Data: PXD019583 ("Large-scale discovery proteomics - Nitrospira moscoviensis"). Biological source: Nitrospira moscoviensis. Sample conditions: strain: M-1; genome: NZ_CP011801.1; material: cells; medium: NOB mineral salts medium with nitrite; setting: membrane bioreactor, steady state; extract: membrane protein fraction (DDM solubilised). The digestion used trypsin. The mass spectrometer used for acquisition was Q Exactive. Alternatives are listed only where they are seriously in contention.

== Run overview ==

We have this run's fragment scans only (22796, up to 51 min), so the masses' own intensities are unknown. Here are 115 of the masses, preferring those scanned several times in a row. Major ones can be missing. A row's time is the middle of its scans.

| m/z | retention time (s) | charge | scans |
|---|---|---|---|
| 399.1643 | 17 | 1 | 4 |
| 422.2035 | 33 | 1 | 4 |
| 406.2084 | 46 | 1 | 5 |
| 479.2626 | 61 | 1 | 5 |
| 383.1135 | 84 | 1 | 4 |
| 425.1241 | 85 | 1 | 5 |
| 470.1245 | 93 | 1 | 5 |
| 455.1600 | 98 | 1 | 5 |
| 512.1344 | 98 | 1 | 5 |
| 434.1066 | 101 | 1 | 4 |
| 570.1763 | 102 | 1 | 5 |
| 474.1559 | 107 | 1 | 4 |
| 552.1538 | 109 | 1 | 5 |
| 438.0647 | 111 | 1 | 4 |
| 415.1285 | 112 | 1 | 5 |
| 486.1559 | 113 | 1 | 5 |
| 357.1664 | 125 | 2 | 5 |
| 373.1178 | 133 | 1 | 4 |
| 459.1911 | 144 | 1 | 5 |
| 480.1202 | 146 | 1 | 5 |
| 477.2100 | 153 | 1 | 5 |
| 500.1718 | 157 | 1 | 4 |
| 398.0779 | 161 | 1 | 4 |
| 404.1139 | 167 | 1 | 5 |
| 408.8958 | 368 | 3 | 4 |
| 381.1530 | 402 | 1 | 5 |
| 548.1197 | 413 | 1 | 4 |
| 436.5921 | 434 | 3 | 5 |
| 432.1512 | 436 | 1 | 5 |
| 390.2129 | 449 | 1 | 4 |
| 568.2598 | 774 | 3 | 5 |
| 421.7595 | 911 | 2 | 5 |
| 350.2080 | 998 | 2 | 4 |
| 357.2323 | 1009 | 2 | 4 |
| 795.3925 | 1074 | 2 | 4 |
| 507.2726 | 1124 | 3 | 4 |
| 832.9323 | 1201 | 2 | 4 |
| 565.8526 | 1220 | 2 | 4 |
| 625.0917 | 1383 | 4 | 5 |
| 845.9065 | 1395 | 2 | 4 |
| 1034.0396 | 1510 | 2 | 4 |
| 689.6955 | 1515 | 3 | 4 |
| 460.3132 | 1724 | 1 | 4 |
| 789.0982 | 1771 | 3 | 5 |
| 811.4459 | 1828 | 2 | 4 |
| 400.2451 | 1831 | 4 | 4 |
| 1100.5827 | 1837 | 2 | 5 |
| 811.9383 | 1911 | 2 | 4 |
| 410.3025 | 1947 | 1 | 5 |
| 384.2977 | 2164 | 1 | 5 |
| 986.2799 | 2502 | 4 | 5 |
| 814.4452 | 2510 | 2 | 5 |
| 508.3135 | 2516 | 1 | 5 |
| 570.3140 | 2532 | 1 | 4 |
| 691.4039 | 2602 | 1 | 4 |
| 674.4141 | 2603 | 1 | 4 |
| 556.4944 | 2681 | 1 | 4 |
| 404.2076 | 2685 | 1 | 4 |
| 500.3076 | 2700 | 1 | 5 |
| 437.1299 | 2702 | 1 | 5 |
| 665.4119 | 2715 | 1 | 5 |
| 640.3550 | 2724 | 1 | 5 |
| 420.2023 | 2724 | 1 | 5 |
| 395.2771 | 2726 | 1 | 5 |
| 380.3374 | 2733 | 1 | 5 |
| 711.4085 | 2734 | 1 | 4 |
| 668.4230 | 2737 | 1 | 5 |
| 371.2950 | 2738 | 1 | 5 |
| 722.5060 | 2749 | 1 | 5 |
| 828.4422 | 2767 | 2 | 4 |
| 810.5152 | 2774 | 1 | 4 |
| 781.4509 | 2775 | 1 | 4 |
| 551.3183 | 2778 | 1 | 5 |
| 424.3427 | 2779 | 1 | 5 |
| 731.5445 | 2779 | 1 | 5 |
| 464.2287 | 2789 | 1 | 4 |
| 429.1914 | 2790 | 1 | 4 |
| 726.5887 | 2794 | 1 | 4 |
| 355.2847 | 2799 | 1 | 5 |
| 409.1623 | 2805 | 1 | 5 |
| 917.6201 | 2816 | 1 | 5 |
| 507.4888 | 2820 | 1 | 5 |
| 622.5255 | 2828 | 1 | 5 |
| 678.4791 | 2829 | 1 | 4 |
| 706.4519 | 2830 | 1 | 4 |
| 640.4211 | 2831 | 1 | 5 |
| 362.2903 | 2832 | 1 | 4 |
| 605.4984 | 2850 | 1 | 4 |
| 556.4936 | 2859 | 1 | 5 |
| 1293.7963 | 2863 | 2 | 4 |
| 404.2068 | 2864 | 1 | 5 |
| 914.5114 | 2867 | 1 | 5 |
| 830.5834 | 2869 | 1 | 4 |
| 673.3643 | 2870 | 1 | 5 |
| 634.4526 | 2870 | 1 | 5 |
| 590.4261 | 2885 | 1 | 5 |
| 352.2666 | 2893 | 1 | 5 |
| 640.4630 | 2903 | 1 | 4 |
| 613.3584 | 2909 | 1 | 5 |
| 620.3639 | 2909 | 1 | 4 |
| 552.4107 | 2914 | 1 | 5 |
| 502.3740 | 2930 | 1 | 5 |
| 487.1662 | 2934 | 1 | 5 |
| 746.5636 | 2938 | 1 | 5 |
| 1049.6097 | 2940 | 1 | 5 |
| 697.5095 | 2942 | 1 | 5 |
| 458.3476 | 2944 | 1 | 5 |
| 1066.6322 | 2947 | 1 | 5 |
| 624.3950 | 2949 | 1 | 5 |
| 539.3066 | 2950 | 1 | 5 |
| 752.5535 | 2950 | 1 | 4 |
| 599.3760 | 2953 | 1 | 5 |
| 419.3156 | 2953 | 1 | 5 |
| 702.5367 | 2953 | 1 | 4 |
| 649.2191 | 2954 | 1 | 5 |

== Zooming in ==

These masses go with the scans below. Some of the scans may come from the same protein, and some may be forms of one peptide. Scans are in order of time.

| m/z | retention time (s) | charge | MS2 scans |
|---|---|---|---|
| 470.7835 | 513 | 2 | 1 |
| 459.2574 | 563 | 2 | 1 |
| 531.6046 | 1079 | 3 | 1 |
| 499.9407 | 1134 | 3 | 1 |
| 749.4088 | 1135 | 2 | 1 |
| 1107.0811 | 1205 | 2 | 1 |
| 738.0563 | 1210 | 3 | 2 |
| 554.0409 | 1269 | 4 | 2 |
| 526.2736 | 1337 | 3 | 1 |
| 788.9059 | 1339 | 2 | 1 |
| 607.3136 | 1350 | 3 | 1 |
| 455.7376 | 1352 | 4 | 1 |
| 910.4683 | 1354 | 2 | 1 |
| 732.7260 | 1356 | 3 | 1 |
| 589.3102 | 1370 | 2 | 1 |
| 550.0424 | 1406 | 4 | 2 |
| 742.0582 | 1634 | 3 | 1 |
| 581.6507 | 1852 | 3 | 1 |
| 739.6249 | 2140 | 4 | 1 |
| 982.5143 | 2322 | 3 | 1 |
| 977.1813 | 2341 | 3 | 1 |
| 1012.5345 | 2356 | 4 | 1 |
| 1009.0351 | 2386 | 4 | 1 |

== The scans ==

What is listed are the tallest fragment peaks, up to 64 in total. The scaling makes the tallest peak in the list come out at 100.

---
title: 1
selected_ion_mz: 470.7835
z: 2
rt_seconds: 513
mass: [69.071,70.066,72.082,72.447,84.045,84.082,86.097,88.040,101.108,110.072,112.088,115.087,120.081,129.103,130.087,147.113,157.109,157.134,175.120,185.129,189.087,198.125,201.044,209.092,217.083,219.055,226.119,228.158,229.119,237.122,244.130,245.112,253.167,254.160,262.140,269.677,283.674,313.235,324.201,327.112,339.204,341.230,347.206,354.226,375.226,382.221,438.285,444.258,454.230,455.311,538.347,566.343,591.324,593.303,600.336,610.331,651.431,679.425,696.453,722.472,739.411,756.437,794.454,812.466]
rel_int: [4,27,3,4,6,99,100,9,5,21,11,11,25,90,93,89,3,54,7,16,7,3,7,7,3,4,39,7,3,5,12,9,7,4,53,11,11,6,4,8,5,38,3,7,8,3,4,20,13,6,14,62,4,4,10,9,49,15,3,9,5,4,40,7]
Explained peaks: 86.097 is imm L/I, 84.082 is imm K-NH3, 130.087 is y1-NH3, 129.103 is y1-H2O, 147.113 is y1, 566.343 is b5, 157.134 is a2, 262.140 is y2, 651.431 is a6, 794.454 is b7, 226.119 is int PQ, 341.230 is b3, 70.066 is imm P, 185.129 is b2, 679.425 is b6, 538.347 is a5, 454.230 is int PQID, 244.130 is y2-H2O, 112.088 is imm R-NH3, 283.674 is b5²⁺, 600.336 is y5, 245.112 is y2-NH3, 88.040 is imm D, 375.226 is y3, 313.235 is a3, 84.045 is imm Q-NH3, 339.204 is int PQI, 739.411 is y6-NH3, 101.108 is imm K, 756.437 is y6, 324.201 is b3-NH3, 254.160 is int RP, 438.285 is b4, 198.125 is int PQ-CO, 382.221 is int RPQ, 229.119 is int ID
Proposed peptide: ALRPQIDK (prob. 99%)
Source protein: Putative Outer membrane protein, OmpA/MotB family (NITMOv2_0198, A0A0K2G6R5)

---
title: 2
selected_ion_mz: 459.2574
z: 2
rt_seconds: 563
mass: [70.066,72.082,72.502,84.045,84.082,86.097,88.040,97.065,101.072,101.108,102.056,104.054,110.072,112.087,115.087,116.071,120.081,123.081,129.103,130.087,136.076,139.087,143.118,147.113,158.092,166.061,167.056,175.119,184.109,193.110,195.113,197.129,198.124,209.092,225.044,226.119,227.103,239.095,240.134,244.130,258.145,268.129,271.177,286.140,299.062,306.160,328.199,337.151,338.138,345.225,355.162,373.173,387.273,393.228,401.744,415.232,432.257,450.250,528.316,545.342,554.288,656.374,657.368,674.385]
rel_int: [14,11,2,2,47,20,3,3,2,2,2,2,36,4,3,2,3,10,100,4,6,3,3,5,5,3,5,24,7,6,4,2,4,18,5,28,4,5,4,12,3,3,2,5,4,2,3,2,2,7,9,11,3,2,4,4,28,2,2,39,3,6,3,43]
Explained peaks: 84.082 is imm K-NH3, 674.385 is y6, 545.342 is y5, 226.119 is b2-H2O, 432.257 is y4, 175.119 is y1, 86.097 is imm L/I, 244.130 is b2, 373.173 is b3, 355.162 is b3-H2O, 345.225 is y3, 656.374 is y6-H2O, 158.092 is y1-NH3, 240.134 is int KE-H2O, 415.232 is y4-NH3, 112.087 is imm R-NH3, 227.103 is b2-NH3, 401.744 is y7²⁺, 328.199 is y3-NH3, 88.040 is a1, 258.145 is int KE, 84.045 is imm E-H2O, 102.056 is imm E, 528.316 is y5-NH3, 271.177 is y2-NH3, 101.108 is imm K, 393.228 is y7-NH3²⁺, 450.250 is precursor-H2O²⁺
Proposed peptide: DKELSGLR (prob. 99%)
Source protein: Putative Outer membrane protein, OmpA/MotB family (NITMOv2_0198, A0A0K2G6R5)

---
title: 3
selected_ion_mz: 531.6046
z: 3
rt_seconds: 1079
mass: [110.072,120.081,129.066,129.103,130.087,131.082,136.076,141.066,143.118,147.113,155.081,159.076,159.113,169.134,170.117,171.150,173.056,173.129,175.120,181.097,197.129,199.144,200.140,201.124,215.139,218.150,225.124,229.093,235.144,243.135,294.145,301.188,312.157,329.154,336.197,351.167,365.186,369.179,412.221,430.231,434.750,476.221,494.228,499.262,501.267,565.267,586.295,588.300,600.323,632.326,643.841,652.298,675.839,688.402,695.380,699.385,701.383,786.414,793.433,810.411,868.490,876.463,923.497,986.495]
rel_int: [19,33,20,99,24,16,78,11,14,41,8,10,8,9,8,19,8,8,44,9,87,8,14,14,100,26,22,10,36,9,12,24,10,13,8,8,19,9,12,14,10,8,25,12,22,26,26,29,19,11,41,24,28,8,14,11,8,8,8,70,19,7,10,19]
Explained peaks: 215.139 is a2, 129.103 is y1-H2O, 810.411 is b8-H2O, 643.841 is y13-CH4SO²⁺, 147.113 is y1, 588.300 is y6-CH4SO, 675.839 is y13²⁺, 218.150 is y2, 565.267 is y5, 494.228 is y4, 130.087 is y1-NH3, 652.298 is y6, 301.188 is y3-CH4SO, 225.124 is b2-H2O, 501.267 is y5-CH4SO, 600.323 is y12-CH4SO²⁺, 365.186 is y3, 430.231 is y4-CH4SO, 200.140 is y2-H2O, 201.124 is y2-NH3, 695.380 is b7-H2O, 632.326 is y12²⁺, 923.497 is b9-H2O, 312.157 is b3-H2O, 243.135 is b2, 369.179 is b4-H2O, 701.383 is y7-CH4SO, 476.221 is y4-H2O
Proposed peptide: ELSGLRGDLSAEM(+15.99)AK (prob. 99%)
Source protein: Putative Outer membrane protein, OmpA/MotB family (NITMOv2_0198, A0A0K2G6R5)

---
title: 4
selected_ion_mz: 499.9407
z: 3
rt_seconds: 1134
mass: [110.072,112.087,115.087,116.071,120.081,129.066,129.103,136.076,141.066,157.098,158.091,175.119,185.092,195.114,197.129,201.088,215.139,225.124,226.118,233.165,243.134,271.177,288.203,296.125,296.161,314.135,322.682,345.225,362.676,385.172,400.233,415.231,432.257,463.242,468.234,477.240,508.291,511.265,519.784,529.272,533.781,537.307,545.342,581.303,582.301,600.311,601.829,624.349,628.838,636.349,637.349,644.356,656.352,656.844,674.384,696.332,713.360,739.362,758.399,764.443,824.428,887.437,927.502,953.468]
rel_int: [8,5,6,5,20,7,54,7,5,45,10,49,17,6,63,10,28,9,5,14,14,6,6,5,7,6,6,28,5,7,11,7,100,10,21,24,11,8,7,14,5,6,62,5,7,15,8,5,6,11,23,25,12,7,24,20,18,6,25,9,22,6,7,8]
Compared with scan 2, this peptide measures about 580.30 Da heavier. Shared peaks include that scan's y1, y3, y4, y5 and y6. Shifted by that mass: scan 2's b2 to 824.428 (b7 here), b3 to 953.468 (b8 here).
Explained peaks: 432.257 is y4, 197.129 is a2, 545.342 is y5, 175.119 is y1, 345.225 is y3, 215.139 is int EL-CO, 477.240 is b8²⁺, 674.384 is y6, 637.349 is y11²⁺, 824.428 is b7, 468.234 is b8-H2O²⁺, 696.332 is b6, 243.134 is int EL, 529.272 is int ERDK, 400.233 is int RDK, 201.088 is int AE, 158.091 is y1-NH3, 225.124 is b2, 953.468 is b8, 601.829 is y10²⁺, 415.231 is y4-NH3, 296.161 is b3, 288.203 is y2, 537.307 is y9²⁺, 271.177 is y2-NH3, 628.838 is y11-NH3²⁺, 581.303 is b5, 533.781 is b9²⁺, 112.087 is imm R-NH3
Proposed peptide: (-17.03)-QLAERDKELSGLR (prob. 99%)
Source protein: Putative Outer membrane protein, OmpA/MotB family (NITMOv2_0198, A0A0K2G6R5)
Likely co-fragmented peptide: SPPSEAYKQFVSR (3+, m/z 499.26): 185.092 is b2, 508.291 is y4, 636.349 is y5, 764.443 is y6, 927.502 is y7

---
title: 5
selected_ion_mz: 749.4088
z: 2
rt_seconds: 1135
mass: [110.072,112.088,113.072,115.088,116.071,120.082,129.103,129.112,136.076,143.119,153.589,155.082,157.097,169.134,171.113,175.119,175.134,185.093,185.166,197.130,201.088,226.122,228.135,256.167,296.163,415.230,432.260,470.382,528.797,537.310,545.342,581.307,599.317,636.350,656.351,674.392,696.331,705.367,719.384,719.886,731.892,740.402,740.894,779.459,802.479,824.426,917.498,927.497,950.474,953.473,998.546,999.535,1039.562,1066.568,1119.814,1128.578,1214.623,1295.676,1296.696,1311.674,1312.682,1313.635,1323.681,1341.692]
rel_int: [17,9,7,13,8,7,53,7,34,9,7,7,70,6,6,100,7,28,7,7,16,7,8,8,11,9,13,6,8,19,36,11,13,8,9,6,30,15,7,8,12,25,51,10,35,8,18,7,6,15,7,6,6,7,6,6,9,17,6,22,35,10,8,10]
Same neutral mass as scan 4, at another charge and at about the same time. Recurring here: that scan's b6, b7, b8, y1, y4, y5, y6 and y9²⁺.
Explained peaks: 175.119 is y1, 740.894 is precursor-NH3²⁺, 545.342 is y5, 802.479 is y7, 696.331 is b6, 740.402 is precursor-H2O²⁺, 537.310 is y9²⁺, 917.498 is y8, 201.088 is int AE, 953.473 is b8, 432.260 is y4, 296.163 is b3, 581.307 is b5, 143.119 is int GL-CO, 112.088 is imm R-NH3, 415.230 is y4-NH3, 528.797 is y9-NH3²⁺, 1323.681 is b12, 824.426 is b7, 197.130 is a2, 1066.568 is b9, 674.392 is y6, 171.113 is int GL
Proposed peptide: (-17.03)-QLAERDKELSGLR (prob. 99%)
Source protein: Putative Outer membrane protein, OmpA/MotB family (NITMOv2_0198, A0A0K2G6R5)
Likely co-fragmented peptide: SPPSEAYKQFVSR (2+, m/z 748.38): 185.093 is b2, 636.350 is y5, 998.546 is y8, 1214.623 is y10, 1311.674 is y11

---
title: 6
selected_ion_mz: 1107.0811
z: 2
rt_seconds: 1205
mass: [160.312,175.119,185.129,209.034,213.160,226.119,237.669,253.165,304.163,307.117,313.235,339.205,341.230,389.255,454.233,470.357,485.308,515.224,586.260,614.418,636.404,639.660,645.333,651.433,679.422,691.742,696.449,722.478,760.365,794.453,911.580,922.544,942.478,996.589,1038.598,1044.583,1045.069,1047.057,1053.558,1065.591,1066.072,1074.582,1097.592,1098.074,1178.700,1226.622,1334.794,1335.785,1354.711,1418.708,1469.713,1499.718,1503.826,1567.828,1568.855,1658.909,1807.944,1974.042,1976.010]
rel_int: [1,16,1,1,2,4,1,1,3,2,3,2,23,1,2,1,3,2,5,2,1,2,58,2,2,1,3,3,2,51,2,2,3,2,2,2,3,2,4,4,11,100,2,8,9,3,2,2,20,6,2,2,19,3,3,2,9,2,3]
Explained peaks: 1074.582 is precursor-CH4SO²⁺, 645.333 is y5, 794.453 is b7, 341.230 is b3, 1354.711 is y12-CH4SO, 1503.826 is b14-CH4SO, 175.119 is y1, 1807.944 is y16-CH4SO, 1098.074 is precursor-NH3²⁺, 1418.708 is y12, 226.119 is int PQ, 1226.622 is y11-CH4SO, 1567.828 is b14, 313.235 is a3, 304.163 is y2, 651.433 is a6, 1974.042 is b18-CH4SO, 339.205 is int PQI, 679.422 is b6, 922.544 is b8, 454.233 is int PQID, 515.224 is y4-NH3, 760.365 is y6, 185.129 is b2
Proposed peptide: ALRPQIDKGNIM(+15.99)VDLNNER at M+1 (prob. 99%)
Source protein: Putative Outer membrane protein, OmpA/MotB family (NITMOv2_0198, A0A0K2G6R5)

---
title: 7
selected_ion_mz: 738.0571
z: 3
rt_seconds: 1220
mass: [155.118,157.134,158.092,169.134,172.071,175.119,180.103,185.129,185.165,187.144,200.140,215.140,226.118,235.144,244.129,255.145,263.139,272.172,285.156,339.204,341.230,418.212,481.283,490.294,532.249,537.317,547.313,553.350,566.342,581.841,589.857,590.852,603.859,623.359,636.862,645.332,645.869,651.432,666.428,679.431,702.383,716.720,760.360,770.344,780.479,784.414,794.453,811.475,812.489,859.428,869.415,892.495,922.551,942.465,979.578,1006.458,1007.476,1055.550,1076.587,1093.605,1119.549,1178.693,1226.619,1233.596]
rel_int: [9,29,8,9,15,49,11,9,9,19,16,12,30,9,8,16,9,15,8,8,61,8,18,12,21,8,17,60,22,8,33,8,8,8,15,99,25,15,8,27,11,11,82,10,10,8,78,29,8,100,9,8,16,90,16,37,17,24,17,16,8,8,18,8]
Against scan 1, this peptide measures about 1271.60 Da heavier. The peaks in common include that scan's b2, b3, b5, b6 and b7.
Explained peaks: 859.428 is y7, 645.332 is y5, 942.465 is y8-CH4SO, 760.360 is y6, 794.453 is b7, 341.230 is b3, 175.119 is y1, 1006.458 is y8, 226.118 is int PQ, 157.134 is a2, 679.431 is b6, 1055.550 is y9-CH4SO, 566.342 is b5, 532.249 is y4, 1226.619 is y11-CH4SO, 481.283 is b9-H2O²⁺, 547.313 is b10²⁺, 1076.587 is b10-NH3, 922.551 is b8, 979.578 is b9, 1093.605 is b10, 651.432 is a6, 172.071 is int GN, 490.294 is b9²⁺, 716.720 is precursor-CH4SO³⁺, 185.129 is b2, 1233.596 is y10, 339.204 is int PQI, 418.212 is y3, 285.156 is int GNI, 603.859 is b11²⁺, 158.092 is y1-NH3, 784.414 is b14²⁺, 1119.549 is y9, 244.129 is int DK
Proposed peptide: ALRPQIDKGNIM(+15.99)VDLNNER (prob. 99%)
Source protein: Putative Outer membrane protein, OmpA/MotB family (NITMOv2_0198, A0A0K2G6R5)

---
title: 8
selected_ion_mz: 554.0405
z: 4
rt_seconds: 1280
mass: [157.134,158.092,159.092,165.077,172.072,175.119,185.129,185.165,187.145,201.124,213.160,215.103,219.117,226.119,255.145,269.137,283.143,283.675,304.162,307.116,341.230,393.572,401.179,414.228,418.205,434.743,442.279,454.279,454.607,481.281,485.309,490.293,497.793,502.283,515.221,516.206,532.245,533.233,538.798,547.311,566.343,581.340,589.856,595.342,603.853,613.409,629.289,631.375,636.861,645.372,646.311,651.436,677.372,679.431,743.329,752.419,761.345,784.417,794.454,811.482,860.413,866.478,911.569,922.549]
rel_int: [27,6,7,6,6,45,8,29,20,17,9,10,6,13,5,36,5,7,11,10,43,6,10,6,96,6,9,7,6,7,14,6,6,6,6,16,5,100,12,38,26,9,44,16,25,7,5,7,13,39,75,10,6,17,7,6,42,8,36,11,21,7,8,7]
Compared with scan 7, this peptide measures about 0.98 Da heavier. Shared peaks include that scan's b7, b8, b9²⁺, b10²⁺, b11²⁺, b14²⁺, y1 and y3. Shifted by that mass: scan 7's y4 to 533.233, y5 to 646.311, y6 to 761.345, y7 to 860.413.
Explained peaks: 533.233 is y4, 418.205 is y3, 646.311 is y5, 175.119 is y1, 341.230 is b3, 761.345 is y6, 547.311 is b10²⁺, 794.454 is b7, 157.134 is a2, 566.343 is b5, 603.853 is b11²⁺, 860.413 is y7, 679.431 is b6, 516.206 is y4-NH3, 595.342 is b11-NH3²⁺, 226.119 is int PQ, 538.798 is b10-NH3²⁺, 304.162 is y2, 651.436 is a6, 401.179 is y3-NH3, 215.103 is int VD, 185.129 is b2, 784.417 is b14²⁺, 922.549 is b8, 481.281 is b9-H2O²⁺, 283.675 is b5²⁺, 743.329 is y6-H2O, 515.221 is y4-H2O, 172.072 is int GN, 490.293 is b9²⁺, 677.372 is b12²⁺, 158.092 is y1-NH3, 629.289 is y5-NH3
Proposed peptide: ALRPQIDKGNIM(+15.99)VDLN(+0.98)NER (prob. 98%)
Source protein: Putative Outer membrane protein, OmpA/MotB family (NITMOv2_0198, A0A0K2G6R5)

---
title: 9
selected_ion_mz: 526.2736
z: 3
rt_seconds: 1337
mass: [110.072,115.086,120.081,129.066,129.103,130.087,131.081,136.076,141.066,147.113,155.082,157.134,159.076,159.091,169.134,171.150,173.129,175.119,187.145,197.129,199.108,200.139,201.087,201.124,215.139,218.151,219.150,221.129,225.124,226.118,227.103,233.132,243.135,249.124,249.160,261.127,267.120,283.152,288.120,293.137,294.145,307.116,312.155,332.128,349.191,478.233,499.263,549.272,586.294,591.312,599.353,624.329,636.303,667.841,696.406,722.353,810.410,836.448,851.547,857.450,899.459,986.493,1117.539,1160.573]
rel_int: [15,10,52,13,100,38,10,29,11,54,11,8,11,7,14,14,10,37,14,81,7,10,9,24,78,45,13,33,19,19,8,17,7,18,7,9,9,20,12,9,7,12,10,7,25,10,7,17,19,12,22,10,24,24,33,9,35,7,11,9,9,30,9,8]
Compared with scan 3, this peptide measures about 15.99 Da lighter. Shared peaks include that scan's b2, y1 and y2. Shifted by that mass, divided by the ion's charge: that scan's y3 to 349.191, y4 to 478.233, y5 to 549.272, y6 to 636.303, y12²⁺ to 624.329.
Explained peaks: 129.103 is y1-H2O, 215.139 is a2, 147.113 is y1, 218.151 is y2, 130.087 is y1-NH3, 810.410 is b8-H2O, 349.191 is y3, 636.303 is y6, 667.841 is y13²⁺, 201.124 is y2-NH3, 225.124 is b2-H2O, 549.272 is y5, 288.120 is int SAE, 312.155 is b3-H2O, 200.139 is y2-H2O, 478.233 is y4, 624.329 is y12²⁺, 243.135 is b2, 332.128 is int AEM
Proposed peptide: ELSGLRGDLSAEMAK (prob. 99%)
Source protein: Putative Outer membrane protein, OmpA/MotB family (NITMOv2_0198, A0A0K2G6R5)

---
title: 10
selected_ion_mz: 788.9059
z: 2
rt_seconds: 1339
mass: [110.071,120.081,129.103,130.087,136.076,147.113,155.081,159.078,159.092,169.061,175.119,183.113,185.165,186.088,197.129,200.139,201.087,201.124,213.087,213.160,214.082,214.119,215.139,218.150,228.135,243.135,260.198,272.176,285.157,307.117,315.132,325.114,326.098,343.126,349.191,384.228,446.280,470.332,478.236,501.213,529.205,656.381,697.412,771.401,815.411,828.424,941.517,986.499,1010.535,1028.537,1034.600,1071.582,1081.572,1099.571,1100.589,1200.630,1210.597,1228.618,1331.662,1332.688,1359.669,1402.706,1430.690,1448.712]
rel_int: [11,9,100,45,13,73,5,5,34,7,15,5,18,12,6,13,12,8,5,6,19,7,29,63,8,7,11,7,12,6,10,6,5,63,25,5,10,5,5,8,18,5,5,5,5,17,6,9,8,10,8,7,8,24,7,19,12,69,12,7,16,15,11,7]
Same neutral mass as scan 9, at another charge and at about the same time. Recurring here: that scan's b2, y1, y2, y3 and y4.
Explained peaks: 129.103 is y1-H2O, 147.113 is y1, 1228.618 is b12, 218.150 is y2, 130.087 is y1-NH3, 215.139 is a2, 349.191 is y3, 1099.571 is b11, 1200.630 is a12, 828.424 is b8, 1359.669 is b13, 1402.706 is a14, 200.139 is y2-H2O, 201.087 is int AE, 1331.662 is a13, 1210.597 is b12-H2O, 1430.690 is b14, 1028.537 is b10, 201.124 is y2-NH3, 1081.572 is b11-H2O, 1010.535 is b10-H2O, 243.135 is b2, 1071.582 is a11, 941.517 is b9, 478.236 is y4, 656.381 is b6, 159.078 is int SA
Proposed peptide: ELSGLRGDLSAEMAK (prob. 99%)
Source protein: Putative Outer membrane protein, OmpA/MotB family (NITMOv2_0198, A0A0K2G6R5)

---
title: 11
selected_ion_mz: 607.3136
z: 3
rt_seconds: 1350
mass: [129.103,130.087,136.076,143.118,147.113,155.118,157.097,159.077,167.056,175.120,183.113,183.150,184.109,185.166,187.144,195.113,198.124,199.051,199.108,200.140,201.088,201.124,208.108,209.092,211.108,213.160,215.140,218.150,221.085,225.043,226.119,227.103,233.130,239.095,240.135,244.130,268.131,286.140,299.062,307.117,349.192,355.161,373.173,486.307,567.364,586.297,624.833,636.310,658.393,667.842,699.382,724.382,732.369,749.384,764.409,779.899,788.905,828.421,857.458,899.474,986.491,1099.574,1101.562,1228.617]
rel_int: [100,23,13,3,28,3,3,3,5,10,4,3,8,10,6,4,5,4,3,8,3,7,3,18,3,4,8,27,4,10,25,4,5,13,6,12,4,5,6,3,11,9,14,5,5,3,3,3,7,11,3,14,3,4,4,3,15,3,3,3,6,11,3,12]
Relative to scan 9, the neutral mass is about 243.12 Da heavier. The peaks in common include scan 9's y1, y2, y3, y6 and y13²⁺.
Explained peaks: 129.103 is y1-H2O, 147.113 is y1, 218.150 is y2, 226.119 is b2-H2O, 130.087 is y1-NH3, 788.905 is y15²⁺, 724.382 is y14²⁺, 373.173 is b3, 244.130 is b2, 349.192 is y3, 667.842 is y13²⁺, 355.161 is b3-H2O, 200.140 is y2-H2O, 201.124 is y2-NH3, 286.140 is int GDL, 227.103 is b2-NH3, 749.384 is y7, 636.310 is y6, 779.899 is y15-H2O²⁺
Proposed peptide: DKELSGLRGDLSAEMAK (prob. 99%)
Source protein: Putative Outer membrane protein, OmpA/MotB family (NITMOv2_0198, A0A0K2G6R5)

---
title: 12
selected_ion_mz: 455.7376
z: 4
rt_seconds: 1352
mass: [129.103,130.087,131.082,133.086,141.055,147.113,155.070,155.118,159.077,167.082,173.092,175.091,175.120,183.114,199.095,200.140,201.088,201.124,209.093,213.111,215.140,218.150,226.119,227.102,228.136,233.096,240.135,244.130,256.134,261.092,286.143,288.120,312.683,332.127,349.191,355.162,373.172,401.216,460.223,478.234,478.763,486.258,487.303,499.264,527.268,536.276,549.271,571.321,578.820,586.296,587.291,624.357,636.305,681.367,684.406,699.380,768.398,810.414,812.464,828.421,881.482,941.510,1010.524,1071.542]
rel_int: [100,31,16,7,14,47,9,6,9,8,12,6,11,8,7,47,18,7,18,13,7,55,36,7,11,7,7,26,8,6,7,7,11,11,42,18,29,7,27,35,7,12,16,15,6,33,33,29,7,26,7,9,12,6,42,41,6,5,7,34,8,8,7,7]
Same neutral mass as scan 11, in a different charge state and at about the same time. Recurring here: scan 11's b2, b3, y1, y2, y3 and y6.
Explained peaks: 129.103 is y1-H2O, 218.150 is y2, 147.113 is y1, 200.140 is y2-H2O, 349.191 is y3, 226.119 is b2-H2O, 478.234 is y4, 536.276 is b10²⁺, 549.271 is y5, 130.087 is y1-NH3, 373.172 is b3, 460.223 is y4-H2O, 244.130 is b2, 201.088 is int AE, 355.162 is b3-H2O, 131.082 is int SA-CO, 486.258 is b4, 173.092 is int AE-CO, 636.305 is y6, 332.127 is int AEM, 159.077 is int SA, 881.482 is b8-H2O, 286.143 is int GDL, 478.763 is b9²⁺, 288.120 is int SAE, 1071.542 is b10, 233.096 is int EM-CO, 227.102 is b2-NH3, 201.124 is y2-NH3, 527.268 is b10-H2O²⁺, 261.092 is int EM
Proposed peptide: DKELSGLRGDLSAEMAK (prob. 99%)
Source protein: Putative Outer membrane protein, OmpA/MotB family (NITMOv2_0198, A0A0K2G6R5)

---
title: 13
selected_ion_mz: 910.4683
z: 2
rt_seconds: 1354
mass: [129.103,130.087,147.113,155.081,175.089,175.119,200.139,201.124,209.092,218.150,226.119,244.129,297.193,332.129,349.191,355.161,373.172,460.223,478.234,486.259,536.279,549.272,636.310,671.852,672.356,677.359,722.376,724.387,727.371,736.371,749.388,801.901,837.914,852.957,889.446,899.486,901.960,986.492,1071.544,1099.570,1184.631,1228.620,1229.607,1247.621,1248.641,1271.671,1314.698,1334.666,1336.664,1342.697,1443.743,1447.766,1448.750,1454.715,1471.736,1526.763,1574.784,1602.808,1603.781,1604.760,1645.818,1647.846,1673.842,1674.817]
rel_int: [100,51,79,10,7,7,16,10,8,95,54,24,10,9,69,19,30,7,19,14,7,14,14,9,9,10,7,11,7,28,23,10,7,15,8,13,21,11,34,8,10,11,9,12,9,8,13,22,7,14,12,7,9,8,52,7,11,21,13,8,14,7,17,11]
Same neutral mass as scan 12, at another charge and at about the same time. The peaks in common include that scan's b10, b10²⁺, y1, y2, y3, y4, y5 and y6.
Explained peaks: 129.103 is y1-H2O, 218.150 is y2, 147.113 is y1, 349.191 is y3, 226.119 is b2-H2O, 1471.736 is b14, 130.087 is y1-NH3, 1071.544 is b10, 373.172 is b3, 736.371 is b14²⁺, 244.129 is b2, 749.388 is y7, 1334.666 is y13, 901.960 is precursor-NH3²⁺, 1602.808 is b15, 478.234 is y4, 355.161 is b3-H2O, 1673.842 is b16, 200.139 is y2-H2O, 852.957 is y16²⁺, 1645.818 is a16, 486.259 is b4, 549.272 is y5, 1342.697 is b13, 636.310 is y6, 1314.698 is a13, 899.486 is b8, 1443.743 is a14, 1247.621 is y12, 724.387 is y14²⁺, 1574.784 is a15, 1184.631 is b11, 801.901 is b15²⁺, 201.124 is y2-NH3, 672.356 is b13²⁺ M+1, 1229.607 is y12-H2O, 332.129 is int AEM, 671.852 is b13²⁺, 1271.671 is b12, 1454.715 is b14-NH3, 1447.766 is y14, 460.223 is y4-H2O, 536.279 is b10²⁺, 727.371 is b14-H2O²⁺
Proposed peptide: DKELSGLRGDLSAEMAK (prob. 99%)
Source protein: Putative Outer membrane protein, OmpA/MotB family (NITMOv2_0198, A0A0K2G6R5)

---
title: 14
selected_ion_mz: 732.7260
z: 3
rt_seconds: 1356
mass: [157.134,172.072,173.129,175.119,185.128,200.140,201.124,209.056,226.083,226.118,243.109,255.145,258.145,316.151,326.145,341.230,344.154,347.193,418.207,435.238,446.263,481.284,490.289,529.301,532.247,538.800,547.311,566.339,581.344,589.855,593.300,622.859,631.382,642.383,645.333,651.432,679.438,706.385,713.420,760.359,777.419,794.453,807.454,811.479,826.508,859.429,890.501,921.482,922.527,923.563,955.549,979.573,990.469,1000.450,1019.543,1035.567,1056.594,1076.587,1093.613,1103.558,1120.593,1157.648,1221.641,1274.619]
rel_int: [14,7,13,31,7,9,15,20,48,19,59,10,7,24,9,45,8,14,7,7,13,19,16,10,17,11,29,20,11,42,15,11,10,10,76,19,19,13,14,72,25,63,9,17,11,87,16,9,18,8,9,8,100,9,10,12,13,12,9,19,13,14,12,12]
Against scan 7, the neutral mass is about 15.99 Da lighter. Recurring here: that scan's b10, b10²⁺, y1, y3, y4, y5, y6 and y7. Shifted by that mass: scan 7's y8 to 990.469, y9 to 1103.558.
Explained peaks: 990.469 is y8, 859.429 is y7, 645.333 is y5, 760.359 is y6, 794.453 is b7, 341.230 is b3, 175.119 is y1, 547.311 is b10²⁺, 566.339 is b5, 1103.558 is y9, 481.284 is b9-H2O²⁺, 226.118 is int PQ, 532.247 is y4, 490.289 is b9²⁺, 157.134 is a2, 1274.619 is y11, 1076.587 is b10-NH3, 538.800 is b10-NH3²⁺, 1093.613 is b10, 979.573 is b9, 418.207 is y3, 172.072 is int GN, 185.128 is b2
Proposed peptide: ALRPQIDKGNIMVDLNNER (prob. 99%)
Source protein: Putative Outer membrane protein, OmpA/MotB family (NITMOv2_0198, A0A0K2G6R5)
Likely co-fragmented peptide: NQTTELALM(+15.99)VAEK (2+, m/z 732.38): 243.109 is b2, 347.193 is y3, 446.263 is y4, 593.300 is y5, 706.385 is y6, 777.419 is y7, 890.501 is y8, 1019.543 is y9, 1120.593 is y10, 1221.641 is y11

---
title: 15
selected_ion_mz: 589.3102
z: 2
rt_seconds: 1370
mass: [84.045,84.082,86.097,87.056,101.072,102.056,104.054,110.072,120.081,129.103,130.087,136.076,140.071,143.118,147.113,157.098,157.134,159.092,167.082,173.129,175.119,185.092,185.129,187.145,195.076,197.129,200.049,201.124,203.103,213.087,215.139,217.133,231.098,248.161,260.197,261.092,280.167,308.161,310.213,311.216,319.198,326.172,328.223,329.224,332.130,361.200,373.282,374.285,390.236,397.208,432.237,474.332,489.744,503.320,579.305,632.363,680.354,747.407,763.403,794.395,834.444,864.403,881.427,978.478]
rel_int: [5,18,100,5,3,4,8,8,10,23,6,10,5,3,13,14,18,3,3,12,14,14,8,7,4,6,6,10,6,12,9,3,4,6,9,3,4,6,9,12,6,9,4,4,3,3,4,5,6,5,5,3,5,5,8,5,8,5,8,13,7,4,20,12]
Explained peaks: 86.097 is imm L/I, 129.103 is y1-H2O, 84.082 is imm K-NH3, 147.113 is y1, 213.087 is b2-H2O, 326.172 is b3-H2O, 104.054 is imm M, 763.403 is y7, 834.444 is y8, 319.198 is y3, 390.236 is y4, 203.103 is a2, 248.161 is y2, 130.087 is y1-NH3, 84.045 is imm E-H2O, 632.363 is y6, 397.208 is b4-H2O, 503.320 is y5, 102.056 is a1, 231.098 is b2, 332.130 is int AME
Proposed peptide: ETLAMELAATK (prob. 99%)
Source protein: Putative Outer membrane protein, OmpA/MotB family (NITMOv2_0198, A0A0K2G6R5)

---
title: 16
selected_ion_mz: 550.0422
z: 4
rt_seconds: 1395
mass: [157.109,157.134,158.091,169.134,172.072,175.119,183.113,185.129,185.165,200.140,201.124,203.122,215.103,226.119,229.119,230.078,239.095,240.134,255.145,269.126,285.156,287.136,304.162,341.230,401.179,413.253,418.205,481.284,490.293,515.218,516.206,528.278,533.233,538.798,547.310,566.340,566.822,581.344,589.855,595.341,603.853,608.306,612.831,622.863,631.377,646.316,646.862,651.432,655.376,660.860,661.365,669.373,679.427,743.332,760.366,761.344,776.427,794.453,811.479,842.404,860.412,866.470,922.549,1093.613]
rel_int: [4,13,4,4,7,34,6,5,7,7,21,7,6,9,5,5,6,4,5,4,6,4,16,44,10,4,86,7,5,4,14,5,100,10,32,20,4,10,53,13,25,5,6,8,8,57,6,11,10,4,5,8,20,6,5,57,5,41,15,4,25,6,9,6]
Against scan 14, the neutral mass is about 0.98 Da heavier. Recurring here: that scan's b3, b5, b7, b9²⁺, b10, b10²⁺, y1 and y3. Moved by the same mass: that scan's y4 to 533.233, y5 to 646.316, y6 to 761.344, y7 to 860.412.
Explained peaks: 533.233 is y4, 418.205 is y3, 646.316 is y5, 761.344 is y6, 341.230 is b3, 794.453 is b7, 175.119 is y1, 547.310 is b10²⁺, 860.412 is y7, 603.853 is b11²⁺, 201.124 is int ID-CO, 679.427 is b6, 566.340 is b5, 304.162 is y2, 516.206 is y4-NH3, 595.341 is b11-NH3²⁺, 157.134 is a2, 651.432 is a6, 401.179 is y3-NH3, 538.798 is b10-NH3²⁺, 922.549 is b8, 226.119 is int PQ, 669.373 is b12²⁺, 481.284 is b9-H2O²⁺, 172.072 is int GN, 743.332 is y6-H2O, 215.103 is int VD, 285.156 is int GNI, 1093.613 is b10, 230.078 is int N(+0.98)N, 185.129 is b2, 776.427 is b14²⁺, 490.293 is b9²⁺, 229.119 is int ID, 661.365 is b12-NH3²⁺ M+1, 842.404 is y7-H2O, 413.253 is int KGNI, 515.218 is y4-H2O, 287.136 is y2-NH3, 660.860 is b12-NH3²⁺, 158.091 is y1-NH3, 157.109 is y1-H2O
Proposed peptide: ALRPQIDKGNIMVDLN(+0.98)NER (prob. 95%)
Source protein: Putative Outer membrane protein, OmpA/MotB family (NITMOv2_0198, A0A0K2G6R5)

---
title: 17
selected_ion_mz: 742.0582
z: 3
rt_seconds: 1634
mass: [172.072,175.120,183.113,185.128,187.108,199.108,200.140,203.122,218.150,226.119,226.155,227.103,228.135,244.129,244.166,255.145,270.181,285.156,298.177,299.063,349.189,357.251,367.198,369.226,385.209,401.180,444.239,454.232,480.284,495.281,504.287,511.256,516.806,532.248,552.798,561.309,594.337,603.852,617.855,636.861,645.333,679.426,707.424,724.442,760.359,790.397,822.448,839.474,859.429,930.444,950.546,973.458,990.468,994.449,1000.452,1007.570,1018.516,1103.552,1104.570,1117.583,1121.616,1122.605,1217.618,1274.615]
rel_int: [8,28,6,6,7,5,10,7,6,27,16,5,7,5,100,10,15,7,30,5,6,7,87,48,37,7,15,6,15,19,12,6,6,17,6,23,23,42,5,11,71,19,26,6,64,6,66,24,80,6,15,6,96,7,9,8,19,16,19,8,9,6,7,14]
Relative to scan 14, the neutral mass is about 28.00 Da heavier. Shared peaks include that scan's y1, y4, y5, y6, y7, y8, y9 and y11. Shifted by that mass, divided by the ion's charge: that scan's b3 to 369.226, b5 to 594.337, b7 to 822.448, b9 to 1007.570, b9²⁺ to 504.287.
Explained peaks: 990.468 is y8, 859.429 is y7, 645.333 is y5, 822.448 is b7, 760.359 is y6, 369.226 is b3, 175.120 is y1, 226.119 is int PQ, 707.424 is b6, 594.337 is b5, 561.309 is b10²⁺, 679.426 is a6, 495.281 is b9-H2O²⁺, 1104.570 is b10-NH3, 532.248 is y4, 1103.552 is y9, 950.546 is b8, 1274.615 is y11, 504.287 is b9²⁺, 200.140 is int NI-CO, 1121.616 is b10, 172.072 is int GN, 1007.570 is b9, 401.180 is y3-NH3, 285.156 is int GNI, 228.135 is int NI, 552.798 is b10-NH3²⁺, 185.128 is a2, 454.232 is int PQID, 244.129 is int DK, 617.855 is b11²⁺
Proposed peptide: (+27.99)-ALRPQIDKGNIMVDLNNER (prob. 85%); or something unlisted (prob. 15%)
Source protein: Putative Outer membrane protein, OmpA/MotB family (NITMOv2_0198, A0A0K2G6R5)

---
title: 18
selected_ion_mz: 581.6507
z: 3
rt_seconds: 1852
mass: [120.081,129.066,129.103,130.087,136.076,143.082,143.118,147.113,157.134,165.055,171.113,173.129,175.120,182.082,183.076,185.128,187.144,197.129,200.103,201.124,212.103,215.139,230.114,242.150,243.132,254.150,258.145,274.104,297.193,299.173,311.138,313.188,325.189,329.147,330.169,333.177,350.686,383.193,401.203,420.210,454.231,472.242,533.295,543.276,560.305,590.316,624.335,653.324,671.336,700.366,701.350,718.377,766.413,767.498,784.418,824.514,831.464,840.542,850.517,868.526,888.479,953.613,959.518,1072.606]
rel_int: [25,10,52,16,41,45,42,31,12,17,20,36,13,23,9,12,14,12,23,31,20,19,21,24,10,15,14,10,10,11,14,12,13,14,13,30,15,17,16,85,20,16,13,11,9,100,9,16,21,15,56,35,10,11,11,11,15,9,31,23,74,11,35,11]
Explained peaks: 590.316 is y6, 420.210 is y4, 888.479 is y9, 701.350 is y7-NH3, 129.103 is y1-H2O, 143.082 is b2, 143.118 is int GL-CO, 173.129 is int SL-CO, 959.518 is y10, 718.377 is y7, 147.113 is y1, 201.124 is int SL, 333.177 is y3, 242.150 is int QL, 200.103 is int AQ, 671.336 is b7, 230.114 is b3, 212.103 is b3-H2O, 171.113 is int GL, 454.231 is b5-H2O, 215.139 is int LE-CO, 472.242 is b5, 653.324 is b7-H2O, 401.203 is int ASLE, 130.087 is y1-NH3, 700.366 is y7-H2O, 831.464 is y8, 350.686 is y7-H2O²⁺, 258.145 is y2-H2O, 329.147 is int EAQ, 311.138 is int EAQ-H2O, 325.189 is b4-H2O, 533.295 is y5, 330.169 is int SLE, 157.134 is int LA-CO, 185.128 is int LA, 313.188 is int AQL, 543.276 is b6, 784.418 is b8, 299.173 is int GLQ, 1072.606 is y11, 243.132 is int LE, 766.413 is b8-H2O, 129.066 is int AG, 274.104 is int SGE
Proposed peptide: AASLEAQLAGLQGISGEK (prob. 99%)
Source protein: Putative Outer membrane protein, OmpA/MotB family (NITMOv2_0198, A0A0K2G6R5)

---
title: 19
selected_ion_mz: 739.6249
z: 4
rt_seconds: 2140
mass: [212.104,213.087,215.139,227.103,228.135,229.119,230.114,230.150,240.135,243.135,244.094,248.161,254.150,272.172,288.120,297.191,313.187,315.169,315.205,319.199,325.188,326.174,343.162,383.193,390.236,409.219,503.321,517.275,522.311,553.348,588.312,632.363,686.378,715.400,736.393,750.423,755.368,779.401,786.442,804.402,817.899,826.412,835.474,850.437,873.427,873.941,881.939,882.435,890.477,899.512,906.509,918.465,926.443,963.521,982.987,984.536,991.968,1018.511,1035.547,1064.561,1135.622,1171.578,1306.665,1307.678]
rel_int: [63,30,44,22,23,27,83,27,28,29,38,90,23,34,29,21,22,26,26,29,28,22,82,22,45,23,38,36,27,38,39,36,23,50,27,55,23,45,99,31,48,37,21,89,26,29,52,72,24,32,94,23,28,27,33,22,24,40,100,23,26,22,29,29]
Explained peaks: 786.442 is y8-CH4SO, 248.161 is y2, 850.437 is y8, 230.114 is b3, 882.435 is b18²⁺ M+1, 212.104 is b3-H2O, 881.939 is b18²⁺, 715.400 is y7-CH4SO, 779.401 is y7, 390.236 is y4, 503.321 is y5, 632.363 is y6, 319.199 is y3, 325.188 is b4-H2O, 230.150 is y2-H2O, 963.521 is y9, 315.169 is int GISG, 873.427 is y16²⁺, 1135.622 is b12-H2O, 1064.561 is y10, 313.187 is int AQL
Proposed peptide: AASLEAQLAGLQGISGEKETLAM(+15.99)ELAATK, carrying a calcium ion in place of two protons (+37.947 Da) at an undetermined site (prob. 40%); or something unlisted (prob. 60%)
Source protein: Putative Outer membrane protein, OmpA/MotB family (NITMOv2_0198, A0A0K2G6R5), if the peptide is right

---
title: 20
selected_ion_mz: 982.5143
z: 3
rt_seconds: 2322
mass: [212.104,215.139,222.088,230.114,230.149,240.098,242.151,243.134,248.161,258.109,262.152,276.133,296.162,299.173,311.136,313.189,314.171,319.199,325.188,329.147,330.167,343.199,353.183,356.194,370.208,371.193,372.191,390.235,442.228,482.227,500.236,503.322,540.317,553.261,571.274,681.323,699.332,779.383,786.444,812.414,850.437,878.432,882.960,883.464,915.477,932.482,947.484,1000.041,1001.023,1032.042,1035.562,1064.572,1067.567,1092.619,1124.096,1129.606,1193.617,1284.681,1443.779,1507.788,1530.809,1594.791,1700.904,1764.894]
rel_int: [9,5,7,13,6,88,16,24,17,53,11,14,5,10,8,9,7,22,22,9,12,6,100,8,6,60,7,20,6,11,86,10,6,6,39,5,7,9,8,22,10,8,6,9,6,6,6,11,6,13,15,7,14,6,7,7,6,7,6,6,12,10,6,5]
Compared with scan 15, the neutral mass is about 1767.92 Da heavier. The peaks in common include scan 15's y2, y3, y4 and y5.
Explained peaks: 353.183 is b4-H2O, 240.098 is b3-H2O, 500.236 is b5, 371.193 is b4, 258.109 is b3, 571.274 is b6, 243.134 is int LE, 812.414 is b8, 319.199 is y3, 390.235 is y4, 248.161 is y2, 242.151 is int QL, 1035.562 is b11-H2O, 1067.567 is y21²⁺, 230.114 is a3, 1032.042 is y20²⁺, 330.167 is int SLE, 1530.809 is y15-CH4SO, 482.227 is b5-H2O, 1000.041 is y20-CH4SO²⁺, 1594.791 is y15, 850.437 is y8, 503.322 is y5, 299.173 is int GLQ, 883.464 is b9, 313.189 is int AQL, 329.147 is int EAQ, 356.194 is int GLQG, 311.136 is int EAQ-H2O, 786.444 is y8-CH4SO, 699.332 is b7, 1124.096 is y22²⁺, 1129.606 is y11-CH4SO, 314.171 is int LEA, 1064.572 is y10, 370.208 is int QLAG, 1193.617 is y11, 1507.788 is y14, 442.228 is int LEAQ, 230.149 is y2-H2O, 553.261 is b6-H2O, 343.199 is a4, 1443.779 is y14-CH4SO, 882.960 is y17²⁺, 1700.904 is y17-CH4SO, 932.482 is b19-H2O²⁺, 215.139 is int TL, 296.162 is int LEA-H2O, 1764.894 is y17, 681.323 is b7-H2O
Proposed peptide: (+27.99)-AASLEAQLAGLQGISGEKETLAM(+15.99)ELAATK (prob. 90%)
Source protein: Putative Outer membrane protein, OmpA/MotB family (NITMOv2_0198, A0A0K2G6R5)

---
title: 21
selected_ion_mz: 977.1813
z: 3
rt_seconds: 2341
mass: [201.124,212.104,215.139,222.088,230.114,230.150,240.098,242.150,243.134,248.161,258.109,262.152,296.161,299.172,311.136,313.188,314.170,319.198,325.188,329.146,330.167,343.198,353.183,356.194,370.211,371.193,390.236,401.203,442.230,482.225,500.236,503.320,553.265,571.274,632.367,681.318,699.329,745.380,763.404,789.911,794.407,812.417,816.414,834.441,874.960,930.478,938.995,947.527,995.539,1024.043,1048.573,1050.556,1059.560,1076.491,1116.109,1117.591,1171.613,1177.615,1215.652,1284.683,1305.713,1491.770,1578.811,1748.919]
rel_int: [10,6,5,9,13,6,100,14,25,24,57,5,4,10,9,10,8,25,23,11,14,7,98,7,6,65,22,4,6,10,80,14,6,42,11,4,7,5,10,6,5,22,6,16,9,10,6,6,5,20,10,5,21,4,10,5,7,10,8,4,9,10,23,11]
Relative to scan 20, this peptide measures about 16.00 Da lighter. Shared peaks include scan 20's b5, b6, b7, b8, y2, y3, y4 and y5. Moved by the same mass: that scan's y8 to 834.441, y10 to 1048.573, y11 to 1177.615, y14 to 1491.770, y15 to 1578.811.
Explained peaks: 240.098 is b3-H2O, 353.183 is b4-H2O, 500.236 is b5, 371.193 is b4, 258.109 is b3, 571.274 is b6, 319.198 is y3, 243.134 is int LE, 248.161 is y2, 1578.811 is y15, 390.236 is y4, 812.417 is b8, 1059.560 is y21²⁺, 1024.043 is y20²⁺, 834.441 is y8, 242.150 is int QL, 503.320 is y5, 330.167 is int SLE, 230.114 is a3, 1748.919 is y17, 329.146 is int EAQ, 632.367 is y6, 1177.615 is y11, 1116.109 is y22²⁺, 1491.770 is y14, 299.172 is int GLQ, 1048.573 is y10, 313.188 is int AQL, 201.124 is int SL, 763.404 is y7, 482.225 is b5-H2O, 311.136 is int EAQ-H2O, 1305.713 is y12, 874.960 is y17²⁺, 1215.652 is y24²⁺, 314.170 is int LEA, 356.194 is int GLQG, 1171.613 is y23-NH3²⁺, 699.329 is b7, 343.198 is a4, 370.211 is int QLAG, 442.230 is int LEAQ, 230.150 is y2-H2O, 789.911 is y15²⁺, 938.995 is y18²⁺, 553.265 is b6-H2O, 947.527 is y9, 794.407 is b8-H2O, 1050.556 is y21-H2O²⁺, 995.539 is y19²⁺, 215.139 is int TL, 401.203 is int ASLE, 681.318 is b7-H2O, 296.161 is int LEA-H2O
Proposed peptide: (+27.99)-AASLEAQLAGLQGISGEKETLAMELAATK (prob. 90%)
Source protein: Putative Outer membrane protein, OmpA/MotB family (NITMOv2_0198, A0A0K2G6R5)

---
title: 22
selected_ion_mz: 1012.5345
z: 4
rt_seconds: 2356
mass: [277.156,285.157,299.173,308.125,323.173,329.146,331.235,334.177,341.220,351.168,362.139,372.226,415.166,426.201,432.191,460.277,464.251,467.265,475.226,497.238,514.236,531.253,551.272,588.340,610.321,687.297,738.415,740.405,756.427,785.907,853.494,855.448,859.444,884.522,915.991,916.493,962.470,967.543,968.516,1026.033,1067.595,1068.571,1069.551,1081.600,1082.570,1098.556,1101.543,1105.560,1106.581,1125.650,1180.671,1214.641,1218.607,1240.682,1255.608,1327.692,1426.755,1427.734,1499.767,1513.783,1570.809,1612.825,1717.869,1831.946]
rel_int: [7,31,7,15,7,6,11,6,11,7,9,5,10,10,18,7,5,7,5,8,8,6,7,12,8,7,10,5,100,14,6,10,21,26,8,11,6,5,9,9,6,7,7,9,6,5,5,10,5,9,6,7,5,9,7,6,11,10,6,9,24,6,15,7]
Explained peaks: 756.427 is y8, 285.157 is b3, 884.522 is y9, 1570.809 is y16, 859.444 is y17²⁺, 432.191 is b4, 1717.869 is y17, 308.125 is int SGY, 785.907 is y16²⁺, 588.340 is y6, 1426.755 is y14, 916.493 is y18²⁺ M+1, 341.220 is int LIN, 331.235 is y3, 415.166 is b4-NH3, 426.201 is int PAGAE, 738.415 is y8-H2O, 1513.783 is y15, 1240.682 is y12, 1026.033 is y20²⁺, 362.139 is int M(+15.99)VD, 1125.650 is y11, 514.236 is b5-NH3, 915.991 is y18²⁺, 497.238 is int PAGAEA, 1069.551 is y21²⁺, 460.277 is y4, 299.173 is int NLA, 467.265 is b5-CH4SO, 277.156 is int YL, 329.146 is int AGAE, 531.253 is b5, 334.177 is int GYL, 1218.607 is y24²⁺, 475.226 is int IM(+15.99)VD
Proposed peptide: GNIM(+15.99)VDLNNERLLINLASGYLFGSGEDQLKPAGAEALK (prob. 90%)
Source protein: Putative Outer membrane protein, OmpA/MotB family (NITMOv2_0198, A0A0K2G6R5)

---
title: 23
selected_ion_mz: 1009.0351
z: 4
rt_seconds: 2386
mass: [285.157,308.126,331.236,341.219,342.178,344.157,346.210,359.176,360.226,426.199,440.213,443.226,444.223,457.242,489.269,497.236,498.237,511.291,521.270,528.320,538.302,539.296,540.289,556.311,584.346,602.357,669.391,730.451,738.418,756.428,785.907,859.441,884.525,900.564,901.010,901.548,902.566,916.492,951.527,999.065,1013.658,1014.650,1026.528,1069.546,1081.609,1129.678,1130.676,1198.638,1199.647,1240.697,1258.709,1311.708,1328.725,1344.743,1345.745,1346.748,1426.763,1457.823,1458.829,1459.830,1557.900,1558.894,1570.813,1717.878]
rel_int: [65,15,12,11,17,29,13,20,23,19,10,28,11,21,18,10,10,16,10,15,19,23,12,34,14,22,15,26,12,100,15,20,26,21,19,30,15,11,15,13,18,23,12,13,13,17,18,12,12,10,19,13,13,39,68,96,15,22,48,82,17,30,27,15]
Explained peaks: 756.428 is y8, 285.157 is b3, 1570.813 is y16, 884.525 is y9, 359.176 is int NIM, 859.441 is y17²⁺, 426.199 is int PAGAE, 342.178 is int LNN, 785.907 is y16²⁺, 308.126 is int SGY, 1426.763 is y14, 1717.878 is y17, 1069.546 is y21²⁺, 738.418 is y8-H2O, 331.236 is y3, 341.219 is int LIN, 1240.697 is y12, 498.237 is b5-NH3, 497.236 is int PAGAEA
Proposed peptide: GNIMVDLNNERLLINLASGYLFGSGEDQLKPAGAEALK at M+2 (prob. 80%); or something unlisted (prob. 20%)
Source protein: Putative Outer membrane protein, OmpA/MotB family (NITMOv2_0198, A0A0K2G6R5), if the peptide is right

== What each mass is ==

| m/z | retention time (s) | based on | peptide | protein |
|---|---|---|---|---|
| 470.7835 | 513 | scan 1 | ALRPQIDK | Putative Outer membrane protein, OmpA/MotB family (A0A0K2G6R5) |
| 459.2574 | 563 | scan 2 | DKELSGLR | Putative Outer membrane protein, OmpA/MotB family (A0A0K2G6R5) |
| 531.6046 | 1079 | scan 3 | ELSGLRGDLSAEM(+15.99)AK | Putative Outer membrane protein, OmpA/MotB family (A0A0K2G6R5) |
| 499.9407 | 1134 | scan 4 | (-17.03)-QLAERDKELSGLR | Putative Outer membrane protein, OmpA/MotB family (A0A0K2G6R5) |
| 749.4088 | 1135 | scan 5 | (-17.03)-QLAERDKELSGLR | Putative Outer membrane protein, OmpA/MotB family (A0A0K2G6R5) |
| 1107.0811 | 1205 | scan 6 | ALRPQIDKGNIM(+15.99)VDLNNER at M+1 | Putative Outer membrane protein, OmpA/MotB family (A0A0K2G6R5) |
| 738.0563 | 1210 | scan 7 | ALRPQIDKGNIM(+15.99)VDLNNER | Putative Outer membrane protein, OmpA/MotB family (A0A0K2G6R5) |
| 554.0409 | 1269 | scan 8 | ALRPQIDKGNIM(+15.99)VDLN(+0.98)NER | Putative Outer membrane protein, OmpA/MotB family (A0A0K2G6R5) |
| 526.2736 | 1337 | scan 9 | ELSGLRGDLSAEMAK | Putative Outer membrane protein, OmpA/MotB family (A0A0K2G6R5) |
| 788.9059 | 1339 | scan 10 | ELSGLRGDLSAEMAK | Putative Outer membrane protein, OmpA/MotB family (A0A0K2G6R5) |
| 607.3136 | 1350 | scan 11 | DKELSGLRGDLSAEMAK | Putative Outer membrane protein, OmpA/MotB family (A0A0K2G6R5) |
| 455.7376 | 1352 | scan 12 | DKELSGLRGDLSAEMAK | Putative Outer membrane protein, OmpA/MotB family (A0A0K2G6R5) |
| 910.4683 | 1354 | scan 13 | DKELSGLRGDLSAEMAK | Putative Outer membrane protein, OmpA/MotB family (A0A0K2G6R5) |
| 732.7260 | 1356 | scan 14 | ALRPQIDKGNIMVDLNNER | Putative Outer membrane protein, OmpA/MotB family (A0A0K2G6R5) |
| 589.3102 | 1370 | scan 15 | ETLAMELAATK | Putative Outer membrane protein, OmpA/MotB family (A0A0K2G6R5) |
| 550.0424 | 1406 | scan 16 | ALRPQIDKGNIMVDLN(+0.98)NER | Putative Outer membrane protein, OmpA/MotB family (A0A0K2G6R5) |
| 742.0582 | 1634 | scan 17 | (+27.99)-ALRPQIDKGNIMVDLNNER | Putative Outer membrane protein, OmpA/MotB family (A0A0K2G6R5) |
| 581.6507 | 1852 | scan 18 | AASLEAQLAGLQGISGEK | Putative Outer membrane protein, OmpA/MotB family (A0A0K2G6R5) |
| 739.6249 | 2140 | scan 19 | AASLEAQLAGLQGISGEKETLAM(+15.99)ELAATK with a calcium ion in place of two protons (+37.947 Da) (unlocalised) (only a guess) | Putative Outer membrane protein, OmpA/MotB family (A0A0K2G6R5), if the peptide is right |
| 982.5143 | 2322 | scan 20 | (+27.99)-AASLEAQLAGLQGISGEKETLAM(+15.99)ELAATK | Putative Outer membrane protein, OmpA/MotB family (A0A0K2G6R5) |
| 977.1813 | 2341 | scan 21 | (+27.99)-AASLEAQLAGLQGISGEKETLAMELAATK | Putative Outer membrane protein, OmpA/MotB family (A0A0K2G6R5) |
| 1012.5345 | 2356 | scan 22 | GNIM(+15.99)VDLNNERLLINLASGYLFGSGEDQLKPAGAEALK | Putative Outer membrane protein, OmpA/MotB family (A0A0K2G6R5) |
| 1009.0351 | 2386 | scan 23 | GNIMVDLNNERLLINLASGYLFGSGEDQLKPAGAEALK at M+2 (uncertain) | Putative Outer membrane protein, OmpA/MotB family (A0A0K2G6R5), if the peptide is right |

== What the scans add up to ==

- Scans 1, 2, 3, 4, 5, 6, 7, 8, 9, 10, 11, 12, 13, 14, 15, 16, 17, 18, 20, 21 and 22: 10 peptides of Putative Outer membrane protein, OmpA/MotB family (NITMOv2_0198, A0A0K2G6R5). These scans cover residues 210-238, 247-268 and 279-324 of its 415 residues. Scans 19 and 23 may belong here too.